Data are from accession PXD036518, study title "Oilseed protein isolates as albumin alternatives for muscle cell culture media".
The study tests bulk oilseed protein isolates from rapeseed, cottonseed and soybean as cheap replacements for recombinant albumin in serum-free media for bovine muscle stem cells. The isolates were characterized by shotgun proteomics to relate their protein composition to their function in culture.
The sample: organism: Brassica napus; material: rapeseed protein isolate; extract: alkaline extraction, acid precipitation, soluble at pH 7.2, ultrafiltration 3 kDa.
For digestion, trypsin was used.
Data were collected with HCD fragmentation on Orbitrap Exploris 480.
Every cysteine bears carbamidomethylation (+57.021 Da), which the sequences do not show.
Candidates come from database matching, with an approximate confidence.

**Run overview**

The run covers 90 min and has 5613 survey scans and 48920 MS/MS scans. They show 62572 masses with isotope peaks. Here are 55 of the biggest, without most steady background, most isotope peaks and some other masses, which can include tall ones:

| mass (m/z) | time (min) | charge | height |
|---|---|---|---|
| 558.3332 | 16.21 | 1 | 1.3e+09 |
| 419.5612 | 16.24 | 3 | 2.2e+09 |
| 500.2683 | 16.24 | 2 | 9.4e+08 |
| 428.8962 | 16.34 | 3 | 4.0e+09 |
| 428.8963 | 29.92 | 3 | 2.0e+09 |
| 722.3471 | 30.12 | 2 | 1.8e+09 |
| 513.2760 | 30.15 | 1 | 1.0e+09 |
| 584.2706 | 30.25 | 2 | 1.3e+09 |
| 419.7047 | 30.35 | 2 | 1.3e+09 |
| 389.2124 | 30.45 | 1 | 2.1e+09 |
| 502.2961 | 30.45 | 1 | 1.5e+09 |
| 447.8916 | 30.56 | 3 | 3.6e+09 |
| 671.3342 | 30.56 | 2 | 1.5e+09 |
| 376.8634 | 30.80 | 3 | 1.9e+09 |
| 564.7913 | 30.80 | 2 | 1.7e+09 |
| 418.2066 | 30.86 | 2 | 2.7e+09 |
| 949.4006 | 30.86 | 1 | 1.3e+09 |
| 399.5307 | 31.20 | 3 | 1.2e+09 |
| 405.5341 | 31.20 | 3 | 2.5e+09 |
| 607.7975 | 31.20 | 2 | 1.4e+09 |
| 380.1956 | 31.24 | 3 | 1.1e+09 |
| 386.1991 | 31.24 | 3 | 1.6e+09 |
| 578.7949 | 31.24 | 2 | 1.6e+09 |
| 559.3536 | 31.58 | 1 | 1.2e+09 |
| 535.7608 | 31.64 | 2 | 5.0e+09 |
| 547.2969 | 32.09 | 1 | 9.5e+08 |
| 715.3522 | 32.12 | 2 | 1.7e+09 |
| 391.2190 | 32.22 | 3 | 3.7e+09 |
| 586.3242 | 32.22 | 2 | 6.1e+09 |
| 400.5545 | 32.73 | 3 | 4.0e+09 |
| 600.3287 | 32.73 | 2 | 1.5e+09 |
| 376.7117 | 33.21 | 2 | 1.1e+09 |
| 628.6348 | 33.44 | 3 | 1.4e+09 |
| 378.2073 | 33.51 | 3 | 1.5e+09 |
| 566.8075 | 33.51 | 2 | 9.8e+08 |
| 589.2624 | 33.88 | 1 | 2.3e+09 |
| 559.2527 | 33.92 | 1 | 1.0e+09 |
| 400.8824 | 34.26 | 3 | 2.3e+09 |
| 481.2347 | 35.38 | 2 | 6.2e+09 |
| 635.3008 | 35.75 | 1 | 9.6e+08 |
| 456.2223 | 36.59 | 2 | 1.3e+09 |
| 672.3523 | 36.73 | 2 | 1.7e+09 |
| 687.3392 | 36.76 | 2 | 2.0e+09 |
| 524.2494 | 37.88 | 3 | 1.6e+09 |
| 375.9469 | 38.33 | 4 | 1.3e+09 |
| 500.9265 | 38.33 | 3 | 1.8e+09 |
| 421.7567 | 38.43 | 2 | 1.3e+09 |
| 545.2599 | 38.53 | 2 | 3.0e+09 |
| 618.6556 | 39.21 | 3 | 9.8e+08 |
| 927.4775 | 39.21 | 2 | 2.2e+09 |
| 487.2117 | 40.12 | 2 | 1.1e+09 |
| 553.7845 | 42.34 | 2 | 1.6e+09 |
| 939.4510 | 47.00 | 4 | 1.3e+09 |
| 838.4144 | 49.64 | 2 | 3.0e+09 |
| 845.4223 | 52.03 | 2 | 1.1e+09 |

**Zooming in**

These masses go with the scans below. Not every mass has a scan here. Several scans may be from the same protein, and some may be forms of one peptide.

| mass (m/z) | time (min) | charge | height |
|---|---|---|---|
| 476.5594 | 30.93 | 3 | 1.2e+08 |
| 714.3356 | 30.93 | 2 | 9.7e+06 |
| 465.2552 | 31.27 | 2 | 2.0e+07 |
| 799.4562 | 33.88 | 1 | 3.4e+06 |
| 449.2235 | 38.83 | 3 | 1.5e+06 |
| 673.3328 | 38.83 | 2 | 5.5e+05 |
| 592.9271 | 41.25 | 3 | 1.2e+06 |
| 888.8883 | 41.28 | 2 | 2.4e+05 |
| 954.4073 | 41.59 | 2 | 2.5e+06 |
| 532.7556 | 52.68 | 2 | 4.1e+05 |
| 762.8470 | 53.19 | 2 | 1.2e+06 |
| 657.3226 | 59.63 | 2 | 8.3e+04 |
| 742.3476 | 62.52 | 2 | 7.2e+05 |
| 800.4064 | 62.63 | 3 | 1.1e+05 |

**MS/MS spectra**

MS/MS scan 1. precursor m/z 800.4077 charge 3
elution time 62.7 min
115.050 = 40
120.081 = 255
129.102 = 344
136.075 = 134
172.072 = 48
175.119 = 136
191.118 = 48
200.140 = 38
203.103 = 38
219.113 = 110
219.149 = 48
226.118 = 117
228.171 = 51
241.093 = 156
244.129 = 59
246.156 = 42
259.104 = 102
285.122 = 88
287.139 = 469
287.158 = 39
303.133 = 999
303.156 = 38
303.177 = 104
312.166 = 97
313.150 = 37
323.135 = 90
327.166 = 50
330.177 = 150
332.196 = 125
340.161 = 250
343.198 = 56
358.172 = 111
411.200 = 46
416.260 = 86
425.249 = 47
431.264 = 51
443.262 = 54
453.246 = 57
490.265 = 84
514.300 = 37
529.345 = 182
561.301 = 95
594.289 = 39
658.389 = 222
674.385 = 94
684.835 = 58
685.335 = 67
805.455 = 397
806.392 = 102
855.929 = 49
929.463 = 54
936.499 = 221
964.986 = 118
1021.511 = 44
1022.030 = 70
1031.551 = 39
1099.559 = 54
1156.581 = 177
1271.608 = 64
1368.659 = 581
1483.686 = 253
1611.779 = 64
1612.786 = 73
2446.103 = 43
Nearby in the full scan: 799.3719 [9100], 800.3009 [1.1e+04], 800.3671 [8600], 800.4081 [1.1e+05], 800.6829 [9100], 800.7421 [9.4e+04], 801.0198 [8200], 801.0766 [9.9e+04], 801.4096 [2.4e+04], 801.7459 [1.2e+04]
Peptide call: GGGSVIAFVKDPDGYMFELIQR
Assignment confidence: 0.99
Protein: a variant or close relative of Lactoylglutathione lyase (DARMORV10_C08P14960.1, A0A816UFB7)
Fragment assignments: 175.119 (y1) | 303.177 (y2) | 416.260 (y3) | 529.345 (y4) | 658.389 (y5) | 805.455 (y6) | 936.499 (y7) | 1099.559 (y8) | 1156.581 (y9) | 1271.608 (y10) | 1368.659 (y11) | 684.835 (y11(2+)) | 1483.686 (y12) | 1611.779 (y13) | 806.392 (y13(2+)) | 855.929 (y14(2+)) | 929.463 (y15(2+)) | 964.986 (y16(2+)) | 115.050 (b2) | 172.072 (b3) | 259.104 (b4) | 358.172 (b5) | 1031.551 (b11) | 241.093 (b4-H2O) | 340.161 (b5-H2O) | 453.246 (b6-H2O) | 330.177 (a5) | 191.118 (int. AF-CO) | 219.113 (int. AF) | 228.171 (int. VK) | 244.129 (int. KD) | 332.196 (int. IAF) | 343.198 (int. VKD) | 431.264 (int. VIAF) | 490.265 (int. FVKD) | 120.081 (Imm-F) | 136.075 (Imm-Y) | 685.335 (y11(2+) isotope) | 1612.786 (y13 isotope)

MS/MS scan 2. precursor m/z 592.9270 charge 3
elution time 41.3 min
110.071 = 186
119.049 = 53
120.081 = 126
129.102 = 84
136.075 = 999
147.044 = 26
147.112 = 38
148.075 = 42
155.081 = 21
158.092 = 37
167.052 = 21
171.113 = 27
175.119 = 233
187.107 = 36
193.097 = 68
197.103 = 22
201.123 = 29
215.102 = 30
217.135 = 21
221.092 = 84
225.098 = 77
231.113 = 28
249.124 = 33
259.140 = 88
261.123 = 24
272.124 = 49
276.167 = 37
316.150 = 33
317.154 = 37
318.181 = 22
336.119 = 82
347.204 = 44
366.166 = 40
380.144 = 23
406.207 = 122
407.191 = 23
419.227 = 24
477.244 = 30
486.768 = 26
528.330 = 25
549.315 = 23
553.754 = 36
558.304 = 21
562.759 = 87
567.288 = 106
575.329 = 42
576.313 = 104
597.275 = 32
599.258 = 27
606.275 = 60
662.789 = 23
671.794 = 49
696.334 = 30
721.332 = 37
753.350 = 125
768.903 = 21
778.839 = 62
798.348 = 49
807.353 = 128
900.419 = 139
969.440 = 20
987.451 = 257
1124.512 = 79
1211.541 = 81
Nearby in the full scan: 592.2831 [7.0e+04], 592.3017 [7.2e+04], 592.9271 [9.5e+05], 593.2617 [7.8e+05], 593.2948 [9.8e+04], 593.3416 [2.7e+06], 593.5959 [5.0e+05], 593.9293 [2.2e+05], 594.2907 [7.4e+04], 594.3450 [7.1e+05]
Peptide call: YGDVMSHSFGEGYATR
Assignment confidence: 0.99
Protein: BnaC07g48560D protein (BnaC07g48560D, A0A078IVZ4)
Fragment assignments: 175.119 (y1) | 276.167 (y2) | 347.204 (y3) | 567.288 (y5) | 696.334 (y6) | 753.350 (y7) | 900.419 (y8) | 987.451 (y9) | 1124.512 (y10) | 562.759 (y10(2+)) | 1211.541 (y11) | 606.275 (y11(2+)) | 671.794 (y12(2+)) | 721.332 (y13(2+)) | 778.839 (y14(2+)) | 807.353 (y15(2+)) | 221.092 (b2) | 336.119 (b3) | 158.092 (y1-NH3) | 259.140 (y2-NH3) | 969.440 (y9-H2O) | 553.754 (y10-H2O(2+)) | 597.275 (y11-H2O(2+)) | 662.789 (y12-H2O(2+)) | 798.348 (y15-H2O(2+)) | 193.097 (a2) | 187.107 (int. DV-CO) | 197.103 (int. SH-CO) | 215.102 (int. DV) | 225.098 (int. SH) | 272.124 (int. GDV) | 110.071 (Imm-H) | 120.081 (Imm-F) | 136.075 (Imm-Y)

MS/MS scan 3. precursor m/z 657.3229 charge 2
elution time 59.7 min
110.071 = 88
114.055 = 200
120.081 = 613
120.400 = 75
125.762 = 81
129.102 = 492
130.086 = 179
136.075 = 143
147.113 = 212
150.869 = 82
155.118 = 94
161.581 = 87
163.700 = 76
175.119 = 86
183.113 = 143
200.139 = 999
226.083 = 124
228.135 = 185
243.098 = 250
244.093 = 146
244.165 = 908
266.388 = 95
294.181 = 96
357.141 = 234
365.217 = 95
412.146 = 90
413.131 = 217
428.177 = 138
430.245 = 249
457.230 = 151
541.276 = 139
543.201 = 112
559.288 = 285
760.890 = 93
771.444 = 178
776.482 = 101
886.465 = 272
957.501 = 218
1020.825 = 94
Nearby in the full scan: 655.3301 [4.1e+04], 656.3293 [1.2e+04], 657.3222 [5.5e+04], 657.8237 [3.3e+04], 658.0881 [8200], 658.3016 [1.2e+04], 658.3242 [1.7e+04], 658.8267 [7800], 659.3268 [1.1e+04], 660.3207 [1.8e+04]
Peptide call: [Acetyl]-AENADLVEWPK
Assignment confidence: 0.99
Protein: Lactoylglutathione lyase (DARMORV10_C08P14960.1, A0A816UFB7)
Fragment assignments: 147.113 (y1) | 244.165 (y2) | 430.245 (y3) | 559.288 (y4) | 771.444 (y6) | 886.465 (y7) | 957.501 (y8) | 114.055 (b1) | 243.098 (b2) | 357.141 (b3) | 428.177 (b4) | 543.201 (b5) | 129.102 (y1-H2O) | 130.086 (y1-NH3) | 541.276 (y4-H2O) | 226.083 (int. EN-H2O) | 244.093 (int. EN) | 457.230 (int. DLVE)

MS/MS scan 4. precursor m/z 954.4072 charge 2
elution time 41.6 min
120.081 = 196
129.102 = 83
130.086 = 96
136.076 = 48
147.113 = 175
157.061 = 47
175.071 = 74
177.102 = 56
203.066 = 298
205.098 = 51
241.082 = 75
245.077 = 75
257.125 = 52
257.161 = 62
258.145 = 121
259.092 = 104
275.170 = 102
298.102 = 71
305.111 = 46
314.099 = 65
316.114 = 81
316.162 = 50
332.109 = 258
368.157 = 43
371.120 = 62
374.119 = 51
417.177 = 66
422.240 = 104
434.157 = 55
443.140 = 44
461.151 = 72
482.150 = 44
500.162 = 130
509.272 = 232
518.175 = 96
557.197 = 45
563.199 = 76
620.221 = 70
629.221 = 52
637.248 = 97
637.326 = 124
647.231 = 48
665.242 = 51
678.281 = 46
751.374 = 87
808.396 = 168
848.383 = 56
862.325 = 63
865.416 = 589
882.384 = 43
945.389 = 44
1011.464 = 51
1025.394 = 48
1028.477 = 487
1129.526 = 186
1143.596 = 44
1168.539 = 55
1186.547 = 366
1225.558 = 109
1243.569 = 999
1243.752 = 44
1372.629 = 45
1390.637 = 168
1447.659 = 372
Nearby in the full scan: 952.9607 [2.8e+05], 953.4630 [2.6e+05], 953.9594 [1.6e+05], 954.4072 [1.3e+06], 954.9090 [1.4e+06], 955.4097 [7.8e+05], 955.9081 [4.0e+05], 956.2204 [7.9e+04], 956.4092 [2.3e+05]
Peptide call: SDEEGFGGTYGGNQSFQK
Assignment confidence: 0.99
Protein: BnaC07g48560D protein (BnaC07g48560D, A0A078IVZ4)
Fragment assignments: 147.113 (y1) | 275.170 (y2) | 422.240 (y3) | 509.272 (y4) | 637.326 (y5) | 751.374 (y6) | 808.396 (y7) | 865.416 (y8) | 1028.477 (y9) | 1129.526 (y10) | 1186.547 (y11) | 1243.569 (y12) | 1390.637 (y13) | 1447.659 (y14) | 203.066 (b2) | 332.109 (b3) | 461.151 (b4) | 518.175 (b5) | 665.242 (b6) | 129.102 (y1-H2O) | 130.086 (y1-NH3) | 257.161 (y2-H2O) | 258.145 (y2-NH3) | 848.383 (y8-NH3) | 1168.539 (y11-H2O) | 1225.558 (y12-H2O) | 1372.629 (y13-H2O) | 314.099 (b3-H2O) | 443.140 (b4-H2O) | 500.162 (b5-H2O) | 647.231 (b6-H2O) | 862.325 (b9-H2O) | 175.071 (a2) | 637.248 (a6) | 177.102 (int. GF-CO) | 205.098 (int. GF) | 241.082 (int. EE-H2O) | 245.077 (int. DE) | 259.092 (int. EE) | 298.102 (int. EEG-H2O) | 316.114 (int. EEG) | 374.119 (int. DEE) | 120.081 (Imm-F) | 136.076 (Imm-Y)

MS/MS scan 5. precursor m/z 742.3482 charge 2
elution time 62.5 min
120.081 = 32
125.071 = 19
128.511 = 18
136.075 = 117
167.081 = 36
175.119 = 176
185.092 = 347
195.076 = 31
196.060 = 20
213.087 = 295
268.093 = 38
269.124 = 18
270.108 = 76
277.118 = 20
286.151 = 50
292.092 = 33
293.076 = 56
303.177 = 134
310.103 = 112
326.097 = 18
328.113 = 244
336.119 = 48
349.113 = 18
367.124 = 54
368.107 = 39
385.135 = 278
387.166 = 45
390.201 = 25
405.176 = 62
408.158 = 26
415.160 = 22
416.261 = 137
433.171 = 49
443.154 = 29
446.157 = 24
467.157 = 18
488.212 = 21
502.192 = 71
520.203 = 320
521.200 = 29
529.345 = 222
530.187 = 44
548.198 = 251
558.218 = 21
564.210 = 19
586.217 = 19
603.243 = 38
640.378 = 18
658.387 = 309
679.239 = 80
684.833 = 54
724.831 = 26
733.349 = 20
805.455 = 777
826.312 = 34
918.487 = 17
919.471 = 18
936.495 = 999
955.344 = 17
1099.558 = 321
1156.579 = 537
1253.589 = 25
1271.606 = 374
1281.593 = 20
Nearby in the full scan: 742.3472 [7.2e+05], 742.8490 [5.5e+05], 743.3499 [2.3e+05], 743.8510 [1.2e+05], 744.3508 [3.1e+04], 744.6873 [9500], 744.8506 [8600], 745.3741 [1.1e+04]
Relative to scan 1, this peptide measures about 915.52 Da lighter. Shared peaks include that scan's y4, y5, y6, y7, y8, y9, y10 and y11(2+).
Peptide call: DPDGYMFELIQR
Assignment confidence: 0.99
Protein: a variant or close relative of Lactoylglutathione lyase (DARMORV10_C08P14960.1, A0A816UFB7)
Fragment assignments: 175.119 (y1) | 303.177 (y2) | 416.261 (y3) | 529.345 (y4) | 658.387 (y5) | 805.455 (y6) | 936.495 (y7) | 1099.558 (y8) | 1156.579 (y9) | 1271.606 (y10) | 684.833 (y11(2+)) | 213.087 (b2) | 328.113 (b3) | 385.135 (b4) | 548.198 (b5) | 679.239 (b6) | 826.312 (b7) | 955.344 (b8) | 286.151 (y2-NH3) | 640.378 (y5-H2O) | 918.487 (y7-H2O) | 919.471 (y7-NH3) | 1253.589 (y10-H2O) | 195.076 (b2-H2O) | 310.103 (b3-H2O) | 367.124 (b4-H2O) | 530.187 (b5-H2O) | 185.092 (a2) | 520.203 (a5) | 270.108 (int. PDG) | 277.118 (int. FE) | 336.119 (int. DGY) | 390.201 (int. FEL) | 408.158 (int. MFE) | 433.171 (int. PDGY) | 467.157 (int. DGYM) | 564.210 (int. PDGYM) | 120.081 (Imm-F) | 136.075 (Imm-Y)

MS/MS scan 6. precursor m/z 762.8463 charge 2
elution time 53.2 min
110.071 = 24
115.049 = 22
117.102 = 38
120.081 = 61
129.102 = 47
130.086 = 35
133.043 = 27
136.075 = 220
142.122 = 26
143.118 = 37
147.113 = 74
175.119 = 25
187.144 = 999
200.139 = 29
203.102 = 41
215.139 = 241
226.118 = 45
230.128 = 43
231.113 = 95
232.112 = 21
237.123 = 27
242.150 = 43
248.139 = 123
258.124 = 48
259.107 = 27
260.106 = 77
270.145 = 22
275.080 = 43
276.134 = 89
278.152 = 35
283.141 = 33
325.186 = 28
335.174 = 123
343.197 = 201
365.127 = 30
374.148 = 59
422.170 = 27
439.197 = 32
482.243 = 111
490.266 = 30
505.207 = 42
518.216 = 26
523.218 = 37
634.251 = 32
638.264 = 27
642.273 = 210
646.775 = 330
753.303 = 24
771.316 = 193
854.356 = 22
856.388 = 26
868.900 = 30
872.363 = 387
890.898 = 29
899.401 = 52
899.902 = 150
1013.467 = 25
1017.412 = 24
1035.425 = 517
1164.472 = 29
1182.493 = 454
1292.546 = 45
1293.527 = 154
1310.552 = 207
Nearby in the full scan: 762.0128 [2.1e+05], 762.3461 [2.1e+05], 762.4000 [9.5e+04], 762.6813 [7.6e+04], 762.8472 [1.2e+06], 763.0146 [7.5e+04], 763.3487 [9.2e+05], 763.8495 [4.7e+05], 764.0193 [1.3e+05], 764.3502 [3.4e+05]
Peptide call: TIQFYTECFGMK
Assignment confidence: 0.99
Protein: Lactoylglutathione lyase (DARMORV10_C08P14960.1, A0A816UFB7)
Fragment assignments: 147.113 (y1) | 278.152 (y2) | 335.174 (y3) | 482.243 (y4) | 642.273 (y5) | 771.316 (y6) | 872.363 (y7) | 1035.425 (y8) | 518.216 (y8(2+)) | 1182.493 (y9) | 1310.552 (y10) | 215.139 (b2) | 343.197 (b3) | 490.266 (b4) | 129.102 (y1-H2O) | 130.086 (y1-NH3) | 753.303 (y6-H2O) | 854.356 (y7-H2O) | 1017.412 (y8-H2O) | 1164.472 (y9-H2O) | 1292.546 (y10-H2O) | 1293.527 (y10-NH3) | 646.775 (y10-H2O(2+)) | 325.186 (b3-H2O) | 187.144 (a2) | 242.150 (int. IQ) | 248.139 (int. QF-CO) | 276.134 (int. QF) | 365.127 (int. CFG) | 439.197 (int. QFY) | 120.081 (Imm-F) | 133.043 (Imm-C(cam)) | 136.075 (Imm-Y)

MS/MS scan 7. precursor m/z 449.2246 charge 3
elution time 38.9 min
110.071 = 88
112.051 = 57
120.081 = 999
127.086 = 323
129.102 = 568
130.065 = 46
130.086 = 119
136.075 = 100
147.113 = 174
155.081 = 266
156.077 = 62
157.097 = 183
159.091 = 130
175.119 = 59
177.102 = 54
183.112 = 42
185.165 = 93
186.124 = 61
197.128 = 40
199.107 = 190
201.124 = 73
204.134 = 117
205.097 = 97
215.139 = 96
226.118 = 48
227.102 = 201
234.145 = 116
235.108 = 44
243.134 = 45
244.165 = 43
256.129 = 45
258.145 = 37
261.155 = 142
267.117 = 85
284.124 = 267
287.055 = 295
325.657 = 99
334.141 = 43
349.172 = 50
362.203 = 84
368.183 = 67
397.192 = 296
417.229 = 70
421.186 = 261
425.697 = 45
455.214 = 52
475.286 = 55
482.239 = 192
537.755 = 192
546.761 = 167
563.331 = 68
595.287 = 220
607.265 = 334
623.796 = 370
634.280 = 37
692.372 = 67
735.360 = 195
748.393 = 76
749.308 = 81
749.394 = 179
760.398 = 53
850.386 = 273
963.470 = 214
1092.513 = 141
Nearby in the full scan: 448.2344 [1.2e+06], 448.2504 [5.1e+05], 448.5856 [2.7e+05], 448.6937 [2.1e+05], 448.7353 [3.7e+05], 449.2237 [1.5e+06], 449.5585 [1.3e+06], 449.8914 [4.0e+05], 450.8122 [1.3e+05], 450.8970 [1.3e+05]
Peptide call: VGPELDKWCGGK
Assignment confidence: 0.99
Protein: hypothetical protein (DARMORV10_C03P56250.1, A0A816IL01)
Fragment assignments: 147.113 (y1) | 204.134 (y2) | 261.155 (y3) | 421.186 (y4) | 607.265 (y5) | 735.360 (y6) | 368.183 (y6(2+)) | 850.386 (y7) | 425.697 (y7(2+)) | 963.470 (y8) | 482.239 (y8(2+)) | 1092.513 (y9) | 546.761 (y9(2+)) | 595.287 (y10(2+)) | 397.192 (y10(3+)) | 623.796 (y11(2+)) | 157.097 (b2) | 130.086 (y1-NH3) | 186.124 (y2-H2O) | 537.755 (y9-H2O(2+)) | 129.102 (a2) | 127.086 (int. GP-CO) | 155.081 (int. GP) | 199.107 (int. PE-CO) | 215.139 (int. EL-CO) | 227.102 (int. PE) | 243.134 (int. EL) | 284.124 (int. GPE) | 455.214 (int. PELD) | 159.091 (Imm-W)

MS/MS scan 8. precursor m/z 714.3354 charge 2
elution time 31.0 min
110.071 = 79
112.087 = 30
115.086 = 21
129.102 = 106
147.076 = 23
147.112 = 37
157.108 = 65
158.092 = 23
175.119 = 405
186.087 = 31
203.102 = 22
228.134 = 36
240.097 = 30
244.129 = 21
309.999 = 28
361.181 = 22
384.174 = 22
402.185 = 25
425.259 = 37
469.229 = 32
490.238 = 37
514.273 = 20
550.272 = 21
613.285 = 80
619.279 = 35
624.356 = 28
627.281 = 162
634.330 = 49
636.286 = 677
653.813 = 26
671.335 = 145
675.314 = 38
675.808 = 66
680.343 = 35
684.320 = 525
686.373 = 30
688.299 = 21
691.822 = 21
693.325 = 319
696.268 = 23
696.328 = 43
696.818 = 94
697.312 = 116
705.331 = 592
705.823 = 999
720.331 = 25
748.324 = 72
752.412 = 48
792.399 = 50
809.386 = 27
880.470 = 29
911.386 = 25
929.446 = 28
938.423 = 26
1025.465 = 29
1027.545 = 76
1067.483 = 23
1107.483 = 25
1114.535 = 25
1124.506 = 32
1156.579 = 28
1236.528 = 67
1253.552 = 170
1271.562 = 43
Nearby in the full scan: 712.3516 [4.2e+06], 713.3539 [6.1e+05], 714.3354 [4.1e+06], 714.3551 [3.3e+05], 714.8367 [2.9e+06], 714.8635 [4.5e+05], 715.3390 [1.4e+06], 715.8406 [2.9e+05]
Peptide call: RGFEEEYRGER
Assignment confidence: 0.99
Protein: hypothetical protein (DARMORV10_A04P32280.1, A0A817BAE9)
Fragment assignments: 175.119 (y1) | 361.181 (y3) | 680.343 (y5) | 809.386 (y6) | 938.423 (y7) | 1271.562 (y10) | 636.286 (y10(2+)) | 490.238 (b4) | 619.279 (b5) | 748.324 (b6) | 911.386 (b7) | 1067.483 (b8) | 1124.506 (b9) | 1253.552 (b10) | 627.281 (b10(2+)) | 157.108 (y1-H2O) | 158.092 (y1-NH3) | 1107.483 (b9-NH3) | 1236.528 (b10-NH3) | 720.331 (a6) | 705.331 (prec-H2O(2+)) | 705.823 (prec-NH3(2+)) | 112.087 (Imm-R-NH3)

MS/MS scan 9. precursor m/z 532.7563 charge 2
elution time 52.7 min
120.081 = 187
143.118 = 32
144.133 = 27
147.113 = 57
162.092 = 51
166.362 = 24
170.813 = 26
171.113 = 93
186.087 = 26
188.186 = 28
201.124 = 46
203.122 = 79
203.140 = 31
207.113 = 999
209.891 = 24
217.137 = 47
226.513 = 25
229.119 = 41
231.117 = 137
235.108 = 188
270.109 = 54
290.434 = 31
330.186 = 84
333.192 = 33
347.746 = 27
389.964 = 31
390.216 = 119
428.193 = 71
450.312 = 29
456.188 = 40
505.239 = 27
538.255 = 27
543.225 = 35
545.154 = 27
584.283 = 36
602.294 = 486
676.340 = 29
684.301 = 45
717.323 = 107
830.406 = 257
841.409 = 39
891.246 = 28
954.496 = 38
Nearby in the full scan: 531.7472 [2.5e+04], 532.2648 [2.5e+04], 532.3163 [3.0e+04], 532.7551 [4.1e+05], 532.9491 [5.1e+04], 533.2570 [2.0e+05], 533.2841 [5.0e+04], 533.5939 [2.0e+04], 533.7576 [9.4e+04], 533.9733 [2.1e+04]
Peptide call: SFLDPDGWK
Assignment confidence: 0.99
Protein: Lactoylglutathione lyase (DARMORV10_C08P14960.1, A0A816UFB7)
Fragment assignments: 147.113 (y1) | 333.192 (y2) | 390.216 (y3) | 505.239 (y4) | 602.294 (y5) | 717.323 (y6) | 830.406 (y7) | 235.108 (b2) | 584.283 (y5-H2O) | 330.186 (b3-H2O) | 207.113 (a2) | 201.124 (int. LD-CO) | 229.119 (int. LD) | 270.109 (int. PDG) | 456.188 (int. PDGW) | 120.081 (Imm-F)

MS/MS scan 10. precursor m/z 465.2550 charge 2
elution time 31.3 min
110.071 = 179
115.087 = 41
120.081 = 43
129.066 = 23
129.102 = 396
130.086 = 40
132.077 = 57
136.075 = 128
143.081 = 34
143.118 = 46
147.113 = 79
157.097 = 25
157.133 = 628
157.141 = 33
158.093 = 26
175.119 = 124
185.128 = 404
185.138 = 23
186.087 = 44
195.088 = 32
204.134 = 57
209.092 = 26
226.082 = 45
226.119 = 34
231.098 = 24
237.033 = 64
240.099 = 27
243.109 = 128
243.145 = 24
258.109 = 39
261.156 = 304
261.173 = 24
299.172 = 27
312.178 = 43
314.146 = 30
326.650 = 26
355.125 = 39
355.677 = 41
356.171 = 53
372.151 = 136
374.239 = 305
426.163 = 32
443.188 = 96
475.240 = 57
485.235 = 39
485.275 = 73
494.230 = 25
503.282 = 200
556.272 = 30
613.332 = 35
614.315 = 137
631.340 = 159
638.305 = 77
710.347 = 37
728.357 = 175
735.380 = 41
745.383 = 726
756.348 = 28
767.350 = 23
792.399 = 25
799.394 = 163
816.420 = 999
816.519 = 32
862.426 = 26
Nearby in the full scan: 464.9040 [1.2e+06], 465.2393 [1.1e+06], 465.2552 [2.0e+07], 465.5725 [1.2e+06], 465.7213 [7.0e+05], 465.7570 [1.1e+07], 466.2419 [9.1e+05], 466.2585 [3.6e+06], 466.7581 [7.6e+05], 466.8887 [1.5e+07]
Peptide call: IANQELGGK
Assignment confidence: 0.99
Protein: Lactoylglutathione lyase (DARMORV10_C08P14960.1, A0A816UFB7)
Fragment assignments: 147.113 (y1) | 204.134 (y2) | 261.156 (y3) | 374.239 (y4) | 503.282 (y5) | 631.340 (y6) | 745.383 (y7) | 816.420 (y8) | 185.128 (b2) | 299.172 (b3) | 556.272 (b5) | 129.102 (y1-H2O) | 130.086 (y1-NH3) | 243.145 (y3-H2O) | 485.275 (y5-H2O) | 613.332 (y6-H2O) | 614.315 (y6-NH3) | 728.357 (y7-NH3) | 799.394 (y8-NH3) | 157.133 (a2) | 158.093 (int. AN-CO) | 186.087 (int. AN) | 240.099 (int. QE-H2O) | 243.109 (int. NQ) | 258.109 (int. QE) | 314.146 (int. ANQ) | 372.151 (int. NQE) | 443.188 (int. ANQE) | 485.235 (int. NQEL)

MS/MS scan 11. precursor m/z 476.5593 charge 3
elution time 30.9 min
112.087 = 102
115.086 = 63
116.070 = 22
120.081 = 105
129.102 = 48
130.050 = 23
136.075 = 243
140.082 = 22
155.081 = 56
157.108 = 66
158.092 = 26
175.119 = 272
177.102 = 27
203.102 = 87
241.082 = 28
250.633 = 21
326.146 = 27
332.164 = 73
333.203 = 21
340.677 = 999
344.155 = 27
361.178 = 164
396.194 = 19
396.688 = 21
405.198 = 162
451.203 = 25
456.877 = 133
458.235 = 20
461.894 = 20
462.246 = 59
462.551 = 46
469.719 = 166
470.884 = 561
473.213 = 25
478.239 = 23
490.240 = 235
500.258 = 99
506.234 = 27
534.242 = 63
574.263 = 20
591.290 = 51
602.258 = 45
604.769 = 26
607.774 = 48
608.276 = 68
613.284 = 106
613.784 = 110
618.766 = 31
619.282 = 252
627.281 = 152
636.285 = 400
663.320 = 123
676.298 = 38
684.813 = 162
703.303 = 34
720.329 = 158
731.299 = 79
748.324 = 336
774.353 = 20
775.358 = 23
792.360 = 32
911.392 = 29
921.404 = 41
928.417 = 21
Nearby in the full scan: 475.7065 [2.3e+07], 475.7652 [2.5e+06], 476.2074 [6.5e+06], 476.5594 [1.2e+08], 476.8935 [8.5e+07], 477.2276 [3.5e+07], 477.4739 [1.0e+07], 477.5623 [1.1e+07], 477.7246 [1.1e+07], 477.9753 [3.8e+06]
The same neutral mass as scan 8, at another charge and at about the same time. The peaks in common include that scan's b4, b5, b6, b7, b10(2+), y1, y3 and y10(2+).
Peptide call: RGFEEEYRGER
Assignment confidence: 0.99
Protein: hypothetical protein (DARMORV10_A04P32280.1, A0A817BAE9)
Fragment assignments: 175.119 (y1) | 361.178 (y3) | 340.677 (y5(2+)) | 405.198 (y6(2+)) | 469.719 (y7(2+)) | 607.774 (y9(2+)) | 636.285 (y10(2+)) | 490.240 (b4) | 619.282 (b5) | 748.324 (b6) | 911.392 (b7) | 627.281 (b10(2+)) | 157.108 (y1-H2O) | 158.092 (y1-NH3) | 344.155 (y3-NH3) | 500.258 (y4-NH3) | 250.633 (y4-NH3(2+)) | 663.320 (y5-NH3) | 332.164 (y5-NH3(2+)) | 792.360 (y6-NH3) | 396.194 (y6-H2O(2+)) | 396.688 (y6-NH3(2+)) | 921.404 (y7-NH3) | 473.213 (b4-NH3) | 602.258 (b5-NH3) | 731.299 (b6-NH3) | 618.766 (b10-NH3(2+)) | 333.203 (a3) | 462.246 (a4) | 591.290 (a5) | 720.329 (a6) | 470.884 (prec-NH3(3+)) | 506.234 (int. EYRG) | 112.087 (Imm-R-NH3) | 120.081 (Imm-F) | 136.075 (Imm-Y) | 608.276 (y9(2+) isotope)

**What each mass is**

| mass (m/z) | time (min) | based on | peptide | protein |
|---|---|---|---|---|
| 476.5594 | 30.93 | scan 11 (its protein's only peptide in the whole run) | RGFEEEYRGER | hypothetical protein (A0A817BAE9) (rests on one peptide) |
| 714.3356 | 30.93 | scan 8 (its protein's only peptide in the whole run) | RGFEEEYRGER | hypothetical protein (A0A817BAE9) (rests on one peptide) |
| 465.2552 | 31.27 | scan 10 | IANQELGGK | Lactoylglutathione lyase (A0A816UFB7) |
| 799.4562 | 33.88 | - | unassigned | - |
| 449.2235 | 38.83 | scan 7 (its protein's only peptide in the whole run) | VGPELDKWCGGK | hypothetical protein (A0A816IL01) (rests on one peptide) |
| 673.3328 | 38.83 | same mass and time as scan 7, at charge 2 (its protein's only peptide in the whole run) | VGPELDKWCGGK | hypothetical protein (A0A816IL01) (rests on one peptide) |
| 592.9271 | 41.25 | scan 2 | YGDVMSHSFGEGYATR | BnaC07g48560D protein (A0A078IVZ4) |
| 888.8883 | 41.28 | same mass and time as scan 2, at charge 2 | YGDVMSHSFGEGYATR | BnaC07g48560D protein (A0A078IVZ4) |
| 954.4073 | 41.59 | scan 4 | SDEEGFGGTYGGNQSFQK | BnaC07g48560D protein (A0A078IVZ4) |
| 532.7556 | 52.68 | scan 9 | SFLDPDGWK | Lactoylglutathione lyase (A0A816UFB7) |
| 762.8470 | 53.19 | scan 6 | TIQFYTECFGMK | Lactoylglutathione lyase (A0A816UFB7) |
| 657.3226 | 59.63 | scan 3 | [Acetyl]-AENADLVEWPK | Lactoylglutathione lyase (A0A816UFB7) |
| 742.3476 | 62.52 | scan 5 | DPDGYMFELIQR | a variant or close relative of Lactoylglutathione lyase (A0A816UFB7) |
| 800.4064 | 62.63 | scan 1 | GGGSVIAFVKDPDGYMFELIQR | a variant or close relative of Lactoylglutathione lyase (A0A816UFB7) |

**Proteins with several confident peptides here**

- Scans 1, 3, 5, 6, 9 and 10: 6 peptides of Lactoylglutathione lyase (DARMORV10_C08P14960.1, A0A816UFB7) or of its close relatives.
- Scans 2 and 4: 2 peptides of BnaC07g48560D protein (BnaC07g48560D, A0A078IVZ4). These scans cover residues 54-87 of its 117 residues.